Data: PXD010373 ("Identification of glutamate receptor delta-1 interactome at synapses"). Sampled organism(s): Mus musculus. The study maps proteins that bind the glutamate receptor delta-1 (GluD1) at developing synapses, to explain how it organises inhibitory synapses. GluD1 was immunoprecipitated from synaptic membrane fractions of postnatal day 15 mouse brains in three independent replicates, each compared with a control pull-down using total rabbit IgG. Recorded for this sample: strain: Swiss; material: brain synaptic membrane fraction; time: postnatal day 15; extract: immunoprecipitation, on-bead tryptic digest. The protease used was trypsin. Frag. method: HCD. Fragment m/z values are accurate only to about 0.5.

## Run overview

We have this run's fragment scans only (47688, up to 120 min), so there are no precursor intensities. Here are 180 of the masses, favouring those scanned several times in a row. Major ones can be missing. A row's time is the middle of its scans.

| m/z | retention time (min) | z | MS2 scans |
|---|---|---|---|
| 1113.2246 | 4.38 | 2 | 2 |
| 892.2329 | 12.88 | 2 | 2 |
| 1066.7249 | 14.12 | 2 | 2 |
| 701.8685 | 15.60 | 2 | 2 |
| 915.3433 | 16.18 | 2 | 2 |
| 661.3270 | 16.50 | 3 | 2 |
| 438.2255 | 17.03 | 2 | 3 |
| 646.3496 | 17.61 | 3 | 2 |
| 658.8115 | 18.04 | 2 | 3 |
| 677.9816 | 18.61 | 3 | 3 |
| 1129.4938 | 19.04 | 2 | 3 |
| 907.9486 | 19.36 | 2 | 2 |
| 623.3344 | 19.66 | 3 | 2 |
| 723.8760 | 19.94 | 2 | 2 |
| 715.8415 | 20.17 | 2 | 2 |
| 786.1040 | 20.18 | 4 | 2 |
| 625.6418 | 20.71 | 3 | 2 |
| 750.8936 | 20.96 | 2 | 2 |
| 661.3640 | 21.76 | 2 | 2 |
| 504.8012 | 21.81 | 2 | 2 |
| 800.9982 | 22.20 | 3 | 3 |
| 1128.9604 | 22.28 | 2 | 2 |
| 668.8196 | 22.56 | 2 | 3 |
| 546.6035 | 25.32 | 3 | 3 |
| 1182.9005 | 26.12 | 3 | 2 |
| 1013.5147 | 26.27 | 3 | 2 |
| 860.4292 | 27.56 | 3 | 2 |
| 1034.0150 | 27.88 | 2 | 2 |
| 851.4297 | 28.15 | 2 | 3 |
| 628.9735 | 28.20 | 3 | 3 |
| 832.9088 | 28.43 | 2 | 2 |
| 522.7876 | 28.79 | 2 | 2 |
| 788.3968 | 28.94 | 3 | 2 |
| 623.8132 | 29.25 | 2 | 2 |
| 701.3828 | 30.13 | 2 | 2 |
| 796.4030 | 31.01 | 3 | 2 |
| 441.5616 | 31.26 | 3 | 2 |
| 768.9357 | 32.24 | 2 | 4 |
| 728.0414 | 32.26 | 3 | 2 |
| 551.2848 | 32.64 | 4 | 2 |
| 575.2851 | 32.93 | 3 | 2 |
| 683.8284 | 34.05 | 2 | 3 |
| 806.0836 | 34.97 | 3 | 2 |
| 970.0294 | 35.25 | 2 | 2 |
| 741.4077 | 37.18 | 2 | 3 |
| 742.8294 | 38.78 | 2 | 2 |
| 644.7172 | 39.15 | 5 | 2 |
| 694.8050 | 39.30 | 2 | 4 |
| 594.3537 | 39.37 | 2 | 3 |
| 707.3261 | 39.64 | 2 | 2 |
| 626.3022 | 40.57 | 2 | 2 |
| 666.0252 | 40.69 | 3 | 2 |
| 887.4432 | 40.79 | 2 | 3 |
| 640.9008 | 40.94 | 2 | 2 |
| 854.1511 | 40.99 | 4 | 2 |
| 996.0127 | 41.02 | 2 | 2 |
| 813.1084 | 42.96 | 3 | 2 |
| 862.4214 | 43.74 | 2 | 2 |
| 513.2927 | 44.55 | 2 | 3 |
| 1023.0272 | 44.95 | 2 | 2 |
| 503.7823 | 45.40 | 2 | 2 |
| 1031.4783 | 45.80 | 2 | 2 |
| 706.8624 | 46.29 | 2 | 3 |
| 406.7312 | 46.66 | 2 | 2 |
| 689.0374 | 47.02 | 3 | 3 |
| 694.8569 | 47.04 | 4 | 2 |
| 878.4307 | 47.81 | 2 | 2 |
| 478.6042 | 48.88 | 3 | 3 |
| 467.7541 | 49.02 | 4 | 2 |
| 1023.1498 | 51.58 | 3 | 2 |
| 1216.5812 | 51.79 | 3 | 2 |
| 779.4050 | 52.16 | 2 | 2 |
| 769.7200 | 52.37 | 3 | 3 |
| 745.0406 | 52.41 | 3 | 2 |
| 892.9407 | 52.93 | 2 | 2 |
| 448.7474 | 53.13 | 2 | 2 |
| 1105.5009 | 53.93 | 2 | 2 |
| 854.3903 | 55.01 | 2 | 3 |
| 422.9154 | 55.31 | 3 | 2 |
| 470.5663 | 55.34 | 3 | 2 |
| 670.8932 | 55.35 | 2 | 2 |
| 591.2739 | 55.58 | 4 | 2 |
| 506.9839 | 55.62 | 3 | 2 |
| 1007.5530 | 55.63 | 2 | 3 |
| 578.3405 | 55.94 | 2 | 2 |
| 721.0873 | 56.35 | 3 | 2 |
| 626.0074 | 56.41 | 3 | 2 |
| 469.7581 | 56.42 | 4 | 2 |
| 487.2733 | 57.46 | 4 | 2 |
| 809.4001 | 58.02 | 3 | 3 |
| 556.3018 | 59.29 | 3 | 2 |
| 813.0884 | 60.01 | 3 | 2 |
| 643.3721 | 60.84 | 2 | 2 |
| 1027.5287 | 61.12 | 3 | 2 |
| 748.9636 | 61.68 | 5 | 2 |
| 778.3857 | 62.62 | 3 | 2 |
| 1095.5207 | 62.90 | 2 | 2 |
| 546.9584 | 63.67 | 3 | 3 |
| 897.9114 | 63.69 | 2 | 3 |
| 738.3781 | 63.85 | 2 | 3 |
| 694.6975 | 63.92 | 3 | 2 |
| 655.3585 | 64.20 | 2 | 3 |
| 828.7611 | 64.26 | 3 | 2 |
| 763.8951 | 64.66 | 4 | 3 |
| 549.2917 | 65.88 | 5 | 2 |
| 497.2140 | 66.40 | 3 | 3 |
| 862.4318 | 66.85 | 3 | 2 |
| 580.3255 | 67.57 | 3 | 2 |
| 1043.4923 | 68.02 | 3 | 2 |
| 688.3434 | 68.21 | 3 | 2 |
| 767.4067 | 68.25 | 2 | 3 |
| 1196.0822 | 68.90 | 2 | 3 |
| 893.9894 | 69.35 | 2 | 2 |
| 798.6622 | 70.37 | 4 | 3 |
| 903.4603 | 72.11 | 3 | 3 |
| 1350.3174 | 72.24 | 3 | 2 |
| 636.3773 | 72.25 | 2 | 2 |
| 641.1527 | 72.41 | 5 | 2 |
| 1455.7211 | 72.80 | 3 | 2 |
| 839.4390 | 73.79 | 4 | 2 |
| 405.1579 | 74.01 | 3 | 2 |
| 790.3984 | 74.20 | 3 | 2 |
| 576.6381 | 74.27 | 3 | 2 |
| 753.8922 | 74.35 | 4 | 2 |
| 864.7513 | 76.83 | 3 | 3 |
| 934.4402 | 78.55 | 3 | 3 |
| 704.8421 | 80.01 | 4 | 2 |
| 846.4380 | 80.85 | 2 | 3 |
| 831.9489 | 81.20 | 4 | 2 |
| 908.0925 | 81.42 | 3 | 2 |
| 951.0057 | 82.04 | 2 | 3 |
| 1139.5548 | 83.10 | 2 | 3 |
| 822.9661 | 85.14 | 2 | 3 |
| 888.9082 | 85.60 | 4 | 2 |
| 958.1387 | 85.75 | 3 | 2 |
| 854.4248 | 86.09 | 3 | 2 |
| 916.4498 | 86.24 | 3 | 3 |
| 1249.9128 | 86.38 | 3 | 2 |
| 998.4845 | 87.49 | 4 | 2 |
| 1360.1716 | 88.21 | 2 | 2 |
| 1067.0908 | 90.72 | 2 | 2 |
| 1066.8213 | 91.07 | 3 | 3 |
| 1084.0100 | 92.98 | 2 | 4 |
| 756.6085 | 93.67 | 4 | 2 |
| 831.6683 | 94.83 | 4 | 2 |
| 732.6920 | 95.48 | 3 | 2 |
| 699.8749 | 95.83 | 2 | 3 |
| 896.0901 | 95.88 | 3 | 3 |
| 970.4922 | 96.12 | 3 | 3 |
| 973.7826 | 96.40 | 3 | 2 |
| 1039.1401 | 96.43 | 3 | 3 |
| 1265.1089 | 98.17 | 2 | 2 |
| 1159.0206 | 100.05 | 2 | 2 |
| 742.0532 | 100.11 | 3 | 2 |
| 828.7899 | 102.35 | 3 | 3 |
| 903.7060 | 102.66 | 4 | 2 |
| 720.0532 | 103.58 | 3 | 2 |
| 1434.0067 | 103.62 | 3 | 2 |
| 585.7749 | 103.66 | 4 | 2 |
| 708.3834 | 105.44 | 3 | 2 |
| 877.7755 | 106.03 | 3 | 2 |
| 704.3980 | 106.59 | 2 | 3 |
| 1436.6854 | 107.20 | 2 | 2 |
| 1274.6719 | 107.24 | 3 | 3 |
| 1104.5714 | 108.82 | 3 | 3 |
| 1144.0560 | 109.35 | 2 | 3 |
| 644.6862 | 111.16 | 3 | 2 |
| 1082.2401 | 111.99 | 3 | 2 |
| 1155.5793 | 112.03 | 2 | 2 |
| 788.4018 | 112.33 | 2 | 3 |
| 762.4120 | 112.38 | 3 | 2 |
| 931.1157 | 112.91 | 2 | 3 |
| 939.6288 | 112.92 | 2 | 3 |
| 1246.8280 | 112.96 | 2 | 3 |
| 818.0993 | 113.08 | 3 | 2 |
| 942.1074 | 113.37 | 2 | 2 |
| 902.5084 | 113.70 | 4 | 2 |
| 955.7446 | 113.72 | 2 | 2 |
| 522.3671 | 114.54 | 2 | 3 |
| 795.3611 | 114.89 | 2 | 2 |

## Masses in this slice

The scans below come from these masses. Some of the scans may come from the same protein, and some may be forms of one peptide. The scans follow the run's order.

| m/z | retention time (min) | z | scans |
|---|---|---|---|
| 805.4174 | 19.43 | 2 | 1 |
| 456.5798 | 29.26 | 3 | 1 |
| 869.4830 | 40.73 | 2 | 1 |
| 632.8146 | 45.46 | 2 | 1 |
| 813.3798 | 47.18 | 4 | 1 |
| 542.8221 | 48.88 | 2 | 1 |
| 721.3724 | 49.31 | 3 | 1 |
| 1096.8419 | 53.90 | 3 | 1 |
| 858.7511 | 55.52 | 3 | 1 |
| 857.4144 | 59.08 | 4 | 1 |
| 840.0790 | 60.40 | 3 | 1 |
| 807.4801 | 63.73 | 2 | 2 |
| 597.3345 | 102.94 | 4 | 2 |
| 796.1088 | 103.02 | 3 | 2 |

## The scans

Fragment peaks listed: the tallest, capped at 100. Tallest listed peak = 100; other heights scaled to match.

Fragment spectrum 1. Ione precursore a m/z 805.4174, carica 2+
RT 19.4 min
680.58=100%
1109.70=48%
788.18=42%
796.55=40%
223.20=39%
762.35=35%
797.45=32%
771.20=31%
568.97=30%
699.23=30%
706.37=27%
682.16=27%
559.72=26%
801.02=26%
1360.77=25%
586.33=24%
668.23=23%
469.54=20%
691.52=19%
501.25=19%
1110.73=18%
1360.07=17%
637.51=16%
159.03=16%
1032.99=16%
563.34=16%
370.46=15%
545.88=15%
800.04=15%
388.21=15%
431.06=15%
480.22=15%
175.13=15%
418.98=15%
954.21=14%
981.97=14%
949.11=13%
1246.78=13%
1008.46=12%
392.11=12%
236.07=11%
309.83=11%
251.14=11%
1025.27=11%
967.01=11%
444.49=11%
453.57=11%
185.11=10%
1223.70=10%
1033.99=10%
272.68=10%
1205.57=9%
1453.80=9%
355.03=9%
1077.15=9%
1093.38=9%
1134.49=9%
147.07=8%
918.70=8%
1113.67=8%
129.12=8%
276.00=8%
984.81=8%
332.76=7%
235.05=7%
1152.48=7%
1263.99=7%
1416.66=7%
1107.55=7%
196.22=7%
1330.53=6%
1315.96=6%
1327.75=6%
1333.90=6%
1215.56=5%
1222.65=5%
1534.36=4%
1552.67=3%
First choice: HIHITQATETTTTR, 0.75; else anything else, 0.25
Protein: Clathrin interactor 1 (Clint1, Q99KN9), if the peptide is right
Peak assignments: y12^2 680.58, y10 1109.70, precursor-H2O^2 796.55, a2 223.20, b4 501.25, y10 iso1 1110.73, b3 388.21, y1 175.13, y9 1008.46, b2 251.14, y11-NH3 or a11 1205.57, y2 276.00, b11-H2O 1215.56, y11 1222.65

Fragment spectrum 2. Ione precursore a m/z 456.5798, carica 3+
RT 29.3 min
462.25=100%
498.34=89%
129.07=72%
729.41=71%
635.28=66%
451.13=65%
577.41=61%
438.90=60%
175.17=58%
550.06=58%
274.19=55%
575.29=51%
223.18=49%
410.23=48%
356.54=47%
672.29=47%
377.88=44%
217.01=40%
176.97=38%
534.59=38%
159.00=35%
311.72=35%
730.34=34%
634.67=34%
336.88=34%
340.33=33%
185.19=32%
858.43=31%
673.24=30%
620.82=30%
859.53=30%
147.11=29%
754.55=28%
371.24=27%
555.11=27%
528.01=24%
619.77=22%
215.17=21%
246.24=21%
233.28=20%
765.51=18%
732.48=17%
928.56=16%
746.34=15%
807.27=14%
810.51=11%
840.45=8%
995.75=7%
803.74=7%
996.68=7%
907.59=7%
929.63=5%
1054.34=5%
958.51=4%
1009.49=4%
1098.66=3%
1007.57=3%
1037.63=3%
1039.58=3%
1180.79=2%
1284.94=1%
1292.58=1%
First choice: KMIHEGPLTWR, 0.99
Protein: Rho guanine nucleotide exchange factor 11 (Arhgef11, Q68FM7)
Peak assignments: y3 462.25, y8^2 498.34, y6 729.41, y1 175.17, y4 575.29, y5 672.29, immonium W 159.00, y6 iso1 730.34, y5^2 336.88, y7 858.43, y10^2 620.82, y9^2 555.11, y7-H2O 840.45, b9 1007.57

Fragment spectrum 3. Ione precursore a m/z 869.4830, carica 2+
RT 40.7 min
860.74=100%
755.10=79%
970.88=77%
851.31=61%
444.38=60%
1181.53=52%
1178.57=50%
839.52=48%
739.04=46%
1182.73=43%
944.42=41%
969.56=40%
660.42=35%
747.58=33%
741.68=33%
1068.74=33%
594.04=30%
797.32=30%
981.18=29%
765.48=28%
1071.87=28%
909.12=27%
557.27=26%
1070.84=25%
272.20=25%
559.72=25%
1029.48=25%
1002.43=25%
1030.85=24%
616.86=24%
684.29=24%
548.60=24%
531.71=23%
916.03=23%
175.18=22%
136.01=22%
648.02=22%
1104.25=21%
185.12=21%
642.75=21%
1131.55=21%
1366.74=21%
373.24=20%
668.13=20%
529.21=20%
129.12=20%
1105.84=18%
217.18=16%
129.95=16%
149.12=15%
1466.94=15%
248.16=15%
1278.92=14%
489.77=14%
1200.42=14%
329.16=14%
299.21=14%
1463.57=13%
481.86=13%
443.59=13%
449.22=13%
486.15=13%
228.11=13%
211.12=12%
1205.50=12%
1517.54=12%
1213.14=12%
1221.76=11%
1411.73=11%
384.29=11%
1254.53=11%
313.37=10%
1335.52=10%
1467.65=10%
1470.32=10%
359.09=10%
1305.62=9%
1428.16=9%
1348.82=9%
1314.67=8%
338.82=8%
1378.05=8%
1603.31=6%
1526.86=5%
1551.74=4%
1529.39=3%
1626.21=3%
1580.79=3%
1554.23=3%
First choice: MIQAILVFNNHGKPR, 0.99
Protein: AP-3 complex subunit sigma-2 (Ap3s2, Q8BSZ2)
Peak assignments: precursor-H2O^2 860.74, b4 444.38, y10 1181.53, y8 969.56, y13^2 747.58, y9 1068.74, b5 557.27, y2 272.20, y1 175.18, y11^2 648.02, b3 373.24, a5 529.21, a2 217.18, b13 1466.94, y12-NH3 1348.82

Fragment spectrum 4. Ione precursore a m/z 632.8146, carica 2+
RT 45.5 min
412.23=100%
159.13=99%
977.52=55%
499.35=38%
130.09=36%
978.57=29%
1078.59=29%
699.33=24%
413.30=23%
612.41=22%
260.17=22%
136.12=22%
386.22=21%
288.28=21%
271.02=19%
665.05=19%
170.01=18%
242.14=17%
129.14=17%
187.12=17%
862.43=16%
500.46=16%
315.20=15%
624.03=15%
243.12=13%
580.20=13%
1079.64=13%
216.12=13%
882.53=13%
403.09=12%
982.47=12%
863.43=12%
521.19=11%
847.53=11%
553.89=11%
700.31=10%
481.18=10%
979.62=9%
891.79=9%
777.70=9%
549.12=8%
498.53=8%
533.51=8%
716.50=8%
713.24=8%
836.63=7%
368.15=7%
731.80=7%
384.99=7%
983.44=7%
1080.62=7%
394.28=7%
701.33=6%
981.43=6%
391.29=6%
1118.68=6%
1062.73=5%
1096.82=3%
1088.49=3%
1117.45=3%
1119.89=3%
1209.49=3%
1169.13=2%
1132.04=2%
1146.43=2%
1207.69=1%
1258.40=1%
First choice: WTDYSLSPPAK, 0.99
Protein: Rho guanine nucleotide exchange factor 11 (Arhgef11, Q68FM7)
Peak assignments: y4 412.23, y9 977.52, y5 499.35, y1-NH3 130.09, y9 iso1 978.57, y10 1078.59, y7 699.33, y4 iso1 413.30, y6 612.41, a2 260.17, immonium Y 136.12, b2 288.28, y1-H2O 129.14, y8 862.43, y5 iso1 500.46, y3 315.20, precursor-H2O^2 624.03, y10 iso1 1079.64, b3 403.09, y7 iso1 700.31, y4-H2O 394.28, b10 1118.68

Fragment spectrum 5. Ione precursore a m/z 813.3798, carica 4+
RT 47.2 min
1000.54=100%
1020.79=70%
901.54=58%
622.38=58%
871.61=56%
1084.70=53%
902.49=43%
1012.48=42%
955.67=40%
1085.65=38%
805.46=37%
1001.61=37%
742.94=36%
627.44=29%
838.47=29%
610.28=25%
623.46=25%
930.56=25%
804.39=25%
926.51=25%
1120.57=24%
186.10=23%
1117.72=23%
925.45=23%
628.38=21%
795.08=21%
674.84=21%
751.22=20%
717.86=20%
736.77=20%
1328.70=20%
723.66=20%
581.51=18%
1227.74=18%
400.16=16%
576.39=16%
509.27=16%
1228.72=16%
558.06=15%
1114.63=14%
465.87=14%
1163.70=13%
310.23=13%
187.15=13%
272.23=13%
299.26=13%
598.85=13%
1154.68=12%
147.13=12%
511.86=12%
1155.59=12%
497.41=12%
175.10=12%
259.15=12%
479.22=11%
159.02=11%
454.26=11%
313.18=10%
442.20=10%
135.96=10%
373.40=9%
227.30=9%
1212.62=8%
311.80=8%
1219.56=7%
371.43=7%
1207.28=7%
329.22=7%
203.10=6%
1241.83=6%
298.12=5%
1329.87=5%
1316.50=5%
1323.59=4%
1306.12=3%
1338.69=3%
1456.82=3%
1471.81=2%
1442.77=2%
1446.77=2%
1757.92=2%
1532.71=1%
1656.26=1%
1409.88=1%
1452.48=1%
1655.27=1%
First choice: TRNSGIWDSPELDRNPAEEASSSEPAGSYK, 0.99
Protein: Rho guanine nucleotide exchange factor 11 (Arhgef11, Q68FM7)
Peak assignments: b9-NH3 1000.54, y6 622.38, b15^2 871.61, b19^2 1084.70, y10 1012.48, b17^2 955.67, b22^3 or b14-H2O^2 805.46, b9-NH3 iso1 1001.61, y8 838.47, y6 iso1 623.46, b8 930.56, y21^2 1117.72, y9 925.45, a12 1328.70, b19^3 723.66, b15^3 581.51, b9^2 509.27, b10^2 558.06, b10 1114.63, b8^2 465.87, b21^2 1163.70, y2 310.23, b21-H2O^2 1154.68, y1 147.13, immonium W 159.02, y4 454.26, y12 1212.62, y6^2 311.80, b22^2 1207.28, b23-H2O^2 1241.83, y13-H2O 1323.59, b24-H2O^2 1306.12, b12-H2O 1338.69, b13 1471.81

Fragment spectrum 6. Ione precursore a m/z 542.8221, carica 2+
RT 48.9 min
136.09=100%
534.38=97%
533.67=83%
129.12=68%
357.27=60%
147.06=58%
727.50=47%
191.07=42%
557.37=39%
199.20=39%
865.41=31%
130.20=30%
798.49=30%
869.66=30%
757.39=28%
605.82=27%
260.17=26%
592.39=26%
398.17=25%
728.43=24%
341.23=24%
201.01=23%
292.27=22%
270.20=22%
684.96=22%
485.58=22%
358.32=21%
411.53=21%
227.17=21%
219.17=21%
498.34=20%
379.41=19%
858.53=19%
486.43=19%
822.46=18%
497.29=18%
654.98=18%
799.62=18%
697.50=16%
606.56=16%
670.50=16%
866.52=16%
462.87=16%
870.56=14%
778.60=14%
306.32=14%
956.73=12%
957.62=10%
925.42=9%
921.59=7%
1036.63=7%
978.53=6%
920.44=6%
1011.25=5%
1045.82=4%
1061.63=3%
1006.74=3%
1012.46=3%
First choice: QSAAGLSLPLK, 0.99
Protein: Reticulophagy regulator 1 (Retreg1, Q8VE91)
Peak assignments: precursor-H2O^2 533.67, y1-H2O 129.12, y3 357.27, y1 147.06, y7 727.50, y5 557.37, y8 798.49, y9 869.66, y2 260.17, b5-NH3 398.17, b4-NH3 341.23, b3-NH3 or y5-H2O^2 270.20, y8 iso1 799.62, y6 670.50, y9 iso1 870.56, y10 956.73, b10-NH3 921.59, b10-H2O 920.44

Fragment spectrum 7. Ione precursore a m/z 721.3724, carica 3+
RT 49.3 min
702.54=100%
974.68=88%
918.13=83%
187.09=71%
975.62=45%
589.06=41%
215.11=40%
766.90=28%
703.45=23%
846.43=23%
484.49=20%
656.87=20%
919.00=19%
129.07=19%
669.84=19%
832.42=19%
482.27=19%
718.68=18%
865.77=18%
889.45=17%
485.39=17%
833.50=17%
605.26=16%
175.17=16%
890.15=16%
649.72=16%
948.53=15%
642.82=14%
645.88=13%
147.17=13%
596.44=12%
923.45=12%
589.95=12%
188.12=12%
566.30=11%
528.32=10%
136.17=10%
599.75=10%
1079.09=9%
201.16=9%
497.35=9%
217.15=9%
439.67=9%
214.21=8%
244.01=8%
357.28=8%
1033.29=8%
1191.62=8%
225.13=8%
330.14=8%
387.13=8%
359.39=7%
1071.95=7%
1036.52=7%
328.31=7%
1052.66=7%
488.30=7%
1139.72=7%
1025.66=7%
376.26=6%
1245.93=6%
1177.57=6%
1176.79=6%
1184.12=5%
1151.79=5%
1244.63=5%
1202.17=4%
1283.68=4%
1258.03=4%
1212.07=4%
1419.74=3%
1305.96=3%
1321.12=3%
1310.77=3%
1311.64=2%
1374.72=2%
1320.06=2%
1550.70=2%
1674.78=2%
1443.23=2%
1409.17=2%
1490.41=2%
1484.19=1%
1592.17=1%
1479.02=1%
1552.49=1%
First choice: TILGNMEPPRGPPVSGAEPSR, 0.99
Protein: non-specific serine/threonine protein kinase (Araf, E9Q0P8)
Peak assignments: y14^2 702.54, y19^2 974.68, y18^2 918.13, a2 187.09, b2 215.11, y15^2 766.90, y16^2 832.42, b5-NH3 482.27, y17^2 889.45, y12^2 605.26, y1 175.17, y12-H2O^2 596.44, a4 357.28, y12-H2O 1191.62, y3 359.39, y11-NH3 1036.52, b3 328.31, y4 488.30, b17 1674.78

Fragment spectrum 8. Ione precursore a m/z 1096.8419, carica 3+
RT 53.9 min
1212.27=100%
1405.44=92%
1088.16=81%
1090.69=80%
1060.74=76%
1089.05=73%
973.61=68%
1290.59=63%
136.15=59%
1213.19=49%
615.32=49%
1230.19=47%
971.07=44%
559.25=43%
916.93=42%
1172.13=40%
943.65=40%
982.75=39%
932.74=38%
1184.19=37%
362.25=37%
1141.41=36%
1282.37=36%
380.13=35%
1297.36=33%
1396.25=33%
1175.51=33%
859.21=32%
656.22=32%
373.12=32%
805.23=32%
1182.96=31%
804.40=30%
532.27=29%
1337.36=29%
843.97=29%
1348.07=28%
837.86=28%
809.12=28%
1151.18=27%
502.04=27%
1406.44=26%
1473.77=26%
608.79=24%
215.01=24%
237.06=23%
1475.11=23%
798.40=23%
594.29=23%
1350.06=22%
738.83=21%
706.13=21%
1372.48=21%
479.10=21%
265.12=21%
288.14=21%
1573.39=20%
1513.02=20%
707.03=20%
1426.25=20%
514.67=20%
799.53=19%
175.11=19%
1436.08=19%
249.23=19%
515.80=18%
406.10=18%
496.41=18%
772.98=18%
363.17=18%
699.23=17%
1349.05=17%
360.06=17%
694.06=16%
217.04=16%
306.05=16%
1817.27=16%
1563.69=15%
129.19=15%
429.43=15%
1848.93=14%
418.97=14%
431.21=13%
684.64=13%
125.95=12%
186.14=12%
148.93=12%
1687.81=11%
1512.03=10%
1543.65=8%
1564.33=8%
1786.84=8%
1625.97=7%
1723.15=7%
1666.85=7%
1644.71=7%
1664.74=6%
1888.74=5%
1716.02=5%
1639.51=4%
First choice: YTDVDTGLGTDLSMTTQSGDLPSKDRDQDR via the M+1 peak, 0.90
Protein: Voltage-dependent P/Q-type calcium channel subunit alpha-1A (Cacna1a, P97445)
Peak assignments: y22^2 1212.27, y26^2 1405.44, precursor-H2O^3 1090.69, immonium Y 136.15, y10^2 615.32, y7 932.74, b3 380.13, y24^2 1297.36, y15^2 or y24-H2O^3 859.21, y6 804.40, y25^2 1348.07, y14^2 809.12, a2 237.06, b5 594.29, b4 479.10, b2 265.12, y1 175.11, b27^2 1436.08, y28^2 1512.03

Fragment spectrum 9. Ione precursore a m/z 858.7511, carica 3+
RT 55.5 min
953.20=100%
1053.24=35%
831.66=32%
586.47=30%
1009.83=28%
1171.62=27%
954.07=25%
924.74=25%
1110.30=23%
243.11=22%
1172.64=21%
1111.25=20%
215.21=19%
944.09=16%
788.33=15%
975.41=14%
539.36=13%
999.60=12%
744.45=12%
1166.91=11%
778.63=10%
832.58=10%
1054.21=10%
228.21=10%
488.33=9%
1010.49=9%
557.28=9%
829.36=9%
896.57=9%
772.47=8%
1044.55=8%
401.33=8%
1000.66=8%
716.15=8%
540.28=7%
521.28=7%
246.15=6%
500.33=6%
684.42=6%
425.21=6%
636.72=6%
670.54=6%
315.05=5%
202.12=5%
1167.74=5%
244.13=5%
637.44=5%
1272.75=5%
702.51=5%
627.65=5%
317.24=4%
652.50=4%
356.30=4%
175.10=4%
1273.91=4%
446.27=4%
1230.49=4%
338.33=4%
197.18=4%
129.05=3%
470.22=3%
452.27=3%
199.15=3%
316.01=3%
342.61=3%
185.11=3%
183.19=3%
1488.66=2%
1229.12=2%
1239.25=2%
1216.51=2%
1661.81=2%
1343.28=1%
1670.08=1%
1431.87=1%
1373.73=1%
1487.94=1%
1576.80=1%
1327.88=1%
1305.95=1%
First choice: ELLNSLGGESSGGTTPVGSFHTEAAR, 0.99
Protein: Rho guanine nucleotide exchange factor 11 (Arhgef11, Q68FM7)
Peak assignments: y20^2 953.20, y22^2 1053.24, y17^2 or y7 831.66, y11^2 586.47, y21^2 1009.83, y11 1171.62, y19^2 924.74, y23^2 1110.30, b2 243.11, y11 iso1 1172.64, a2 215.21, y20-H2O^2 944.09, y16^2 788.33, y9 975.41, b5-H2O 539.36, y15^2 744.45, y24^2 1166.91, y2-H2O 228.21, y9^2 488.33, b5 557.28, b18^2 829.36, y14^2 716.15, y2 246.15, y6 684.42, b6 670.54, y12 1272.75, y3 317.24, b3 356.30, y1 175.10, y12 iso1 1273.91, y4 446.27, b3-H2O 338.33, b4 470.22, b4-H2O 452.27, y6^2 342.61, y17 1661.81, y13 1373.73

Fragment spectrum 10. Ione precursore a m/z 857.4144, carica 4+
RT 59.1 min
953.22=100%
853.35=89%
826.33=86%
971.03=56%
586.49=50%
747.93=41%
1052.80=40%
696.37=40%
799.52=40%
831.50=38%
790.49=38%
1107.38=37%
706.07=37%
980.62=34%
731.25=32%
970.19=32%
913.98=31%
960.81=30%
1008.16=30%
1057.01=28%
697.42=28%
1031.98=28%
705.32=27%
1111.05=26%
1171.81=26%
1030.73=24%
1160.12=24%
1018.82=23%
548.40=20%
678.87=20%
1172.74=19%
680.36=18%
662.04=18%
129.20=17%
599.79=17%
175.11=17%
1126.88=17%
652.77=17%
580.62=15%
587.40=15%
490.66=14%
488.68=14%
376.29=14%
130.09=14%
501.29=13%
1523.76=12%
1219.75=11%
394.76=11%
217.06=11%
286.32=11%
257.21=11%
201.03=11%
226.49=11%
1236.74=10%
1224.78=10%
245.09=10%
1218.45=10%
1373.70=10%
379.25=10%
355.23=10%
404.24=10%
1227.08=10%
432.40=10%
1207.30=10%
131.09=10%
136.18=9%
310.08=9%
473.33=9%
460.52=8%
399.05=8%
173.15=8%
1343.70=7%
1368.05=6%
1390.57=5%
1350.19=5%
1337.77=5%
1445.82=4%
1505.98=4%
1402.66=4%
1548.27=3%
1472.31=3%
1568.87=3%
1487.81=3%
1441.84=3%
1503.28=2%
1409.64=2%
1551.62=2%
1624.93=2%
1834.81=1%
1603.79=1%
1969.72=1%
Against scan 9, the neutral mass is about 852.40 Da heavier. The peaks in common include that scan's y1, y11, y11^2, y13, y20^2 and y22^2. Shifted by that mass: scan 9's b5 to 1409.64 (b12 here).
First choice: DMELAHRELLNSLGGESSGGTTPVGSFHTEAAR, 0.99
Protein: Rho guanine nucleotide exchange factor 11 (Arhgef11, Q68FM7)
Peak assignments: y20^2 953.22, y11^2 586.49, y22^2 1052.80, y7 831.50, b14^2 790.49, y29^3 980.62, b12^2 705.32, y11 1171.81, b20-H2O^2 1018.82, b9^2 548.40, y11 iso1 1172.74, b11^2 662.04, y1 175.11, b3 376.29, y13 1373.70, b24^2 1227.08, b13-NH3 1505.98, y15 1487.81, b12 1409.64

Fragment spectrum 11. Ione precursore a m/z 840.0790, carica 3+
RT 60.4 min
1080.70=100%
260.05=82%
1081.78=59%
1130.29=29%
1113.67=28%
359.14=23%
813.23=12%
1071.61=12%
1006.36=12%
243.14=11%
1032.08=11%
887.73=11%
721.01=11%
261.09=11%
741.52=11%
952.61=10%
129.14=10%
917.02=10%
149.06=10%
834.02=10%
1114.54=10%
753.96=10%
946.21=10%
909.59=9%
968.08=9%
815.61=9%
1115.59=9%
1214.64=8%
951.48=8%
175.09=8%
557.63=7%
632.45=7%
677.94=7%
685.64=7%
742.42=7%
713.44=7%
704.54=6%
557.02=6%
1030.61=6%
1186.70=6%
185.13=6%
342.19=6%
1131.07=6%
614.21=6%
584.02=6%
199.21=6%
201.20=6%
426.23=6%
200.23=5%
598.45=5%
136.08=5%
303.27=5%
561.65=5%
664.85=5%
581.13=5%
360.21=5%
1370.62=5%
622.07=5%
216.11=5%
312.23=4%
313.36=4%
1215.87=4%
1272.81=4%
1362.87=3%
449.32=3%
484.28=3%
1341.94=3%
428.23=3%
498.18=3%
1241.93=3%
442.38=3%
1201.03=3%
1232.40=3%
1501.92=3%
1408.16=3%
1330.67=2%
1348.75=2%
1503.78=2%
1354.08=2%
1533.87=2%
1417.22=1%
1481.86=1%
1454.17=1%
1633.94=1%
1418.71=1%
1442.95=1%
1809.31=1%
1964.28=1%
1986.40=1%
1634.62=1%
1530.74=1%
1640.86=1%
First choice: MQVPTAEEMSSLTPESSPELAKR, 0.99
Protein: Serine/threonine-protein kinase BRSK1 (Brsk1, Q5RJI5)
Peak assignments: y20^2 1080.70, b2 260.05, y21^2 1130.29, y10 1113.67, b3 359.14, y20-H2O^2 1071.61, b2-NH3 243.14, y19^2 1032.08, y8 887.73, y20^3 721.01, precursor-H2O^3 834.02, y10 iso1 1114.54, y21^3 753.96, y17^2 946.21, y11 1214.64, y1 175.09, y6 713.44, b3-NH3 342.19, y5-H2O 598.45, y2 303.27, b3 iso1 360.21, a4 428.23, y14 1501.92

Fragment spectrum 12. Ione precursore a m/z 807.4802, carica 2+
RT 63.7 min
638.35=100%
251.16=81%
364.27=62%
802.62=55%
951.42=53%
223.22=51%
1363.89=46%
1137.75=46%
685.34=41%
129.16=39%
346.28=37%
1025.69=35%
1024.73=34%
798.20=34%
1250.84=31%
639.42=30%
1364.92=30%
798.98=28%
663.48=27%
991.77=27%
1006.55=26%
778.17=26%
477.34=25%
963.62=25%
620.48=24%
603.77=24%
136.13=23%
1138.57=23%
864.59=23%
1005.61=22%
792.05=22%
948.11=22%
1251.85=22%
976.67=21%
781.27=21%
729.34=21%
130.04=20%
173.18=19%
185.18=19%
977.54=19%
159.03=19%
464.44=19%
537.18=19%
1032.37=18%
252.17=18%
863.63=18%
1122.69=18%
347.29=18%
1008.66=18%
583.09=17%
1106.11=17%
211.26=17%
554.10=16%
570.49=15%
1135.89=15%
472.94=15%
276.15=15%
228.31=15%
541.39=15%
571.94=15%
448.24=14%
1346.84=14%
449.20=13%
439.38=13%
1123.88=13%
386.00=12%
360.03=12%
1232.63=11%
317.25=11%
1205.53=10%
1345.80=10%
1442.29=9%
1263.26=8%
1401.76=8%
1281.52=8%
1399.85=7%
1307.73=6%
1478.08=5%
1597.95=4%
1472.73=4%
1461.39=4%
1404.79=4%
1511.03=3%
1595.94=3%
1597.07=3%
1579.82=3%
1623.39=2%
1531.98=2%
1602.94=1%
First choice: HLILWSLLPGHTVK, 0.99
Protein: Rho guanine nucleotide exchange factor 11 (Arhgef11, Q68FM7)
Peak assignments: y6 638.35, b2 251.16, b3 364.27, y9 951.42, a2 223.22, y12 1363.89, y10 1137.75, y1-H2O 129.16, b3-H2O 346.28, precursor-H2O^2 798.20, y11 1250.84, y6 iso1 639.42, y12 iso1 1364.92, b5 663.48, b4 477.34, y6-H2O 620.48, y10 iso1 1138.57, y8 864.59, y11 iso1 1251.85, b8 976.67, immonium W 159.03, b7 863.63, y3 347.29, y5 541.39, y12-NH3 1346.84, y12-H2O 1345.80

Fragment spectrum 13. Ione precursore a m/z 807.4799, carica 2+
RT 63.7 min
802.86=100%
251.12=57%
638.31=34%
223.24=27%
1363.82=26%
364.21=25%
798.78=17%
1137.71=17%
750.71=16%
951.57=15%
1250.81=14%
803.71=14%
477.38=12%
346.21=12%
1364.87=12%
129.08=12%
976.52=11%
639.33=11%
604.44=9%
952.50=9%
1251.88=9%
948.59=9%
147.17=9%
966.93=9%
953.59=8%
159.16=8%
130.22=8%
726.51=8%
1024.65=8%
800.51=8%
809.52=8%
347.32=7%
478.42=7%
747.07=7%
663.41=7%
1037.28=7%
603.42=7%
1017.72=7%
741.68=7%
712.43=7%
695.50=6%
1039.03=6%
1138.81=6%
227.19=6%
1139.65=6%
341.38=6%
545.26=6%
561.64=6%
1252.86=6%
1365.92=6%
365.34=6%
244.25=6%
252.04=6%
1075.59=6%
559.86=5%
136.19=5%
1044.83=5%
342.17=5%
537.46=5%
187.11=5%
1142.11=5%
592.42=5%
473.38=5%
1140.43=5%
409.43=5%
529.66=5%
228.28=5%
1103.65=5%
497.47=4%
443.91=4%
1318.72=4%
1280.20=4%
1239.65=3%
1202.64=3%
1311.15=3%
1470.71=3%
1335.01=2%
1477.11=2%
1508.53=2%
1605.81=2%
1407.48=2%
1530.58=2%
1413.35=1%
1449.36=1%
The same precursor as scan 12 and at about the same time. Shared peaks include scan 12's b4, b5, b8, y6, y9, y10, y11 and y12.
First choice: HLILWSLLPGHTVK, 0.99
Protein: Rho guanine nucleotide exchange factor 11 (Arhgef11, Q68FM7)
Peak assignments: b2 251.12, y6 638.31, a2 223.24, y12 1363.82, b3 364.21, precursor-H2O^2 798.78, y10 1137.71, b6 750.71, y9 951.57, y11 1250.81, b4 477.38, b3-H2O 346.21, y12 iso1 1364.87, y1-H2O 129.08, b8 976.52, y6 iso1 639.33, y9 iso1 952.50, y11 iso1 1251.88, a8 948.59, y1 147.17, immonium W 159.16, b5 663.41, y10 iso1 1138.81, b3 iso1 365.34, a11 1239.65

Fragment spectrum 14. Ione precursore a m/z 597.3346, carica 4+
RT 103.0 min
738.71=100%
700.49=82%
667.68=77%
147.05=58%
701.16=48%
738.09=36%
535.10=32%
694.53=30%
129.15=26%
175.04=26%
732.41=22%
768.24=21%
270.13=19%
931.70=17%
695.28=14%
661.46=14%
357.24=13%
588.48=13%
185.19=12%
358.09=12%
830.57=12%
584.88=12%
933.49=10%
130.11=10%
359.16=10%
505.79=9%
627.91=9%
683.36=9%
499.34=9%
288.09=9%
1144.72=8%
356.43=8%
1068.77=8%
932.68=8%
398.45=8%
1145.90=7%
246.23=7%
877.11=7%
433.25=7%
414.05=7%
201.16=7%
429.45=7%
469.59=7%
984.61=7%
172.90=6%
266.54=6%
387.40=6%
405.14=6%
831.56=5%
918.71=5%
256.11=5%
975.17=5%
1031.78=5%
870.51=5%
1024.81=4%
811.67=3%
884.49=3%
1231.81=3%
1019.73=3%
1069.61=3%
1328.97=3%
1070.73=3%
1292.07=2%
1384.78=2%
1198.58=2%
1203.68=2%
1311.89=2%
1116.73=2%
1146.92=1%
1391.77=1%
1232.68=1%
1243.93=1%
First choice: SSLVLRDMGVIFHTIEQLTVK, 0.99
Protein: Rho guanine nucleotide exchange factor 11 (Arhgef11, Q68FM7)
Peak assignments: y18^3 or y6-NH3 700.49, y17^3 667.68, y1 or a2 147.05, y19^3 738.09, y9^2 535.10, y1-H2O 129.15, b2 175.04, b3-H2O 270.13, y8 931.70, y5 588.48, y7 830.57, b3 288.09, y9 1068.77, y8 iso1 932.68, y2 246.23, b4 387.40, y7 iso1 831.56, b8-H2O 884.49, y9 iso1 1069.61, y11 1328.97

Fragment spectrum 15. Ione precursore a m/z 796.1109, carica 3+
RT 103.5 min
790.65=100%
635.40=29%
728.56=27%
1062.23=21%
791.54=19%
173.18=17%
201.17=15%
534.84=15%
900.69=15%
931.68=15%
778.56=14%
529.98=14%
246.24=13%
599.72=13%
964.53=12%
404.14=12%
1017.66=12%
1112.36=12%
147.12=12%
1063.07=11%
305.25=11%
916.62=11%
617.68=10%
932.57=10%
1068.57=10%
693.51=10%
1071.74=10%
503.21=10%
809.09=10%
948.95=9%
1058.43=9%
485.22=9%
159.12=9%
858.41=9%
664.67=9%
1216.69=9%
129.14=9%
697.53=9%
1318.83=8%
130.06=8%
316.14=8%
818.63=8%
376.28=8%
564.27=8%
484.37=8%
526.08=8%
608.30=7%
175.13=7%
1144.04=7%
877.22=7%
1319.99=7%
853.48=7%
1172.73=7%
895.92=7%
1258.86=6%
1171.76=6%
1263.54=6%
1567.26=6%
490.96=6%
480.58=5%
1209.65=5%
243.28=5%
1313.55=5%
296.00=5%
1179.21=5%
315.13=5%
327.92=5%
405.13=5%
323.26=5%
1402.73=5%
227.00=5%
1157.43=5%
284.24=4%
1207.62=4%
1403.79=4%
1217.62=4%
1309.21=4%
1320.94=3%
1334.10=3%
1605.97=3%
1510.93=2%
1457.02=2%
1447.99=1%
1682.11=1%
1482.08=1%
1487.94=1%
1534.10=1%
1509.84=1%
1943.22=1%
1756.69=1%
The same neutral mass as scan 14, in a different charge state and at about the same time. Shared peaks include scan 14's b2, y2, y8, y9 and y9^2.
First choice: SSLVLRDMGVIFHTIEQLTVK, 0.90
Protein: Rho guanine nucleotide exchange factor 11 (Arhgef11, Q68FM7)
Peak assignments: b13^2 728.56, b19-H2O^2 1062.23, y9^2 534.84, y8 931.68, b10^2 529.98, y2 246.24, y1 147.12, y8 iso1 932.57, y9 1068.57, b10 1058.43, y11^2 664.67, y1-H2O 129.14, b12 1318.83, y10^2 608.30, b2 175.13, b12 iso1 1319.99, b11 1171.76

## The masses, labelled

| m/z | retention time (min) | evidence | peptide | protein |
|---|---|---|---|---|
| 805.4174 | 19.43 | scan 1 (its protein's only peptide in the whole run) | HIHITQATETTTTR (uncertain) | Clint1, if the peptide is right (rests on one peptide) |
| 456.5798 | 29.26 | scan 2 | KMIHEGPLTWR | Arhgef11 |
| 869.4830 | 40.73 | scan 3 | MIQAILVFNNHGKPR | Ap3s2 |
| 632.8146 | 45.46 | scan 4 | WTDYSLSPPAK | Arhgef11 |
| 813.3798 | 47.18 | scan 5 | TRNSGIWDSPELDRNPAEEASSSEPAGSYK | Arhgef11 |
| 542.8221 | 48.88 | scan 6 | QSAAGLSLPLK | Retreg1 |
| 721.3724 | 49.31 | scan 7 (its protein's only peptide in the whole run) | TILGNMEPPRGPPVSGAEPSR | Araf (rests on one peptide) |
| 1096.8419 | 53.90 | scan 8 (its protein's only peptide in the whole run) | YTDVDTGLGTDLSMTTQSGDLPSKDRDQDR via the M+1 peak | Cacna1a (rests on one peptide) |
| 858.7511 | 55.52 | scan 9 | ELLNSLGGESSGGTTPVGSFHTEAAR | Arhgef11 |
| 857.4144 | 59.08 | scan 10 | DMELAHRELLNSLGGESSGGTTPVGSFHTEAAR | Arhgef11 |
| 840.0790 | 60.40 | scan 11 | MQVPTAEEMSSLTPESSPELAKR | Brsk1 |
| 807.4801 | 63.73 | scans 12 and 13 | HLILWSLLPGHTVK | Arhgef11 |
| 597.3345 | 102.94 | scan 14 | SSLVLRDMGVIFHTIEQLTVK | Arhgef11 |
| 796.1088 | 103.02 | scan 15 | SSLVLRDMGVIFHTIEQLTVK | Arhgef11 |

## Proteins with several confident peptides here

- Scans 2, 4, 5, 9, 10, 12, 13, 14 and 15: 7 peptides of Rho guanine nucleotide exchange factor 11 (Arhgef11, Q68FM7). These scans cover residues 995-1005, 1238-1251, 1318-1347, 1445-1465 and 1471-1514 of its 1552 residues.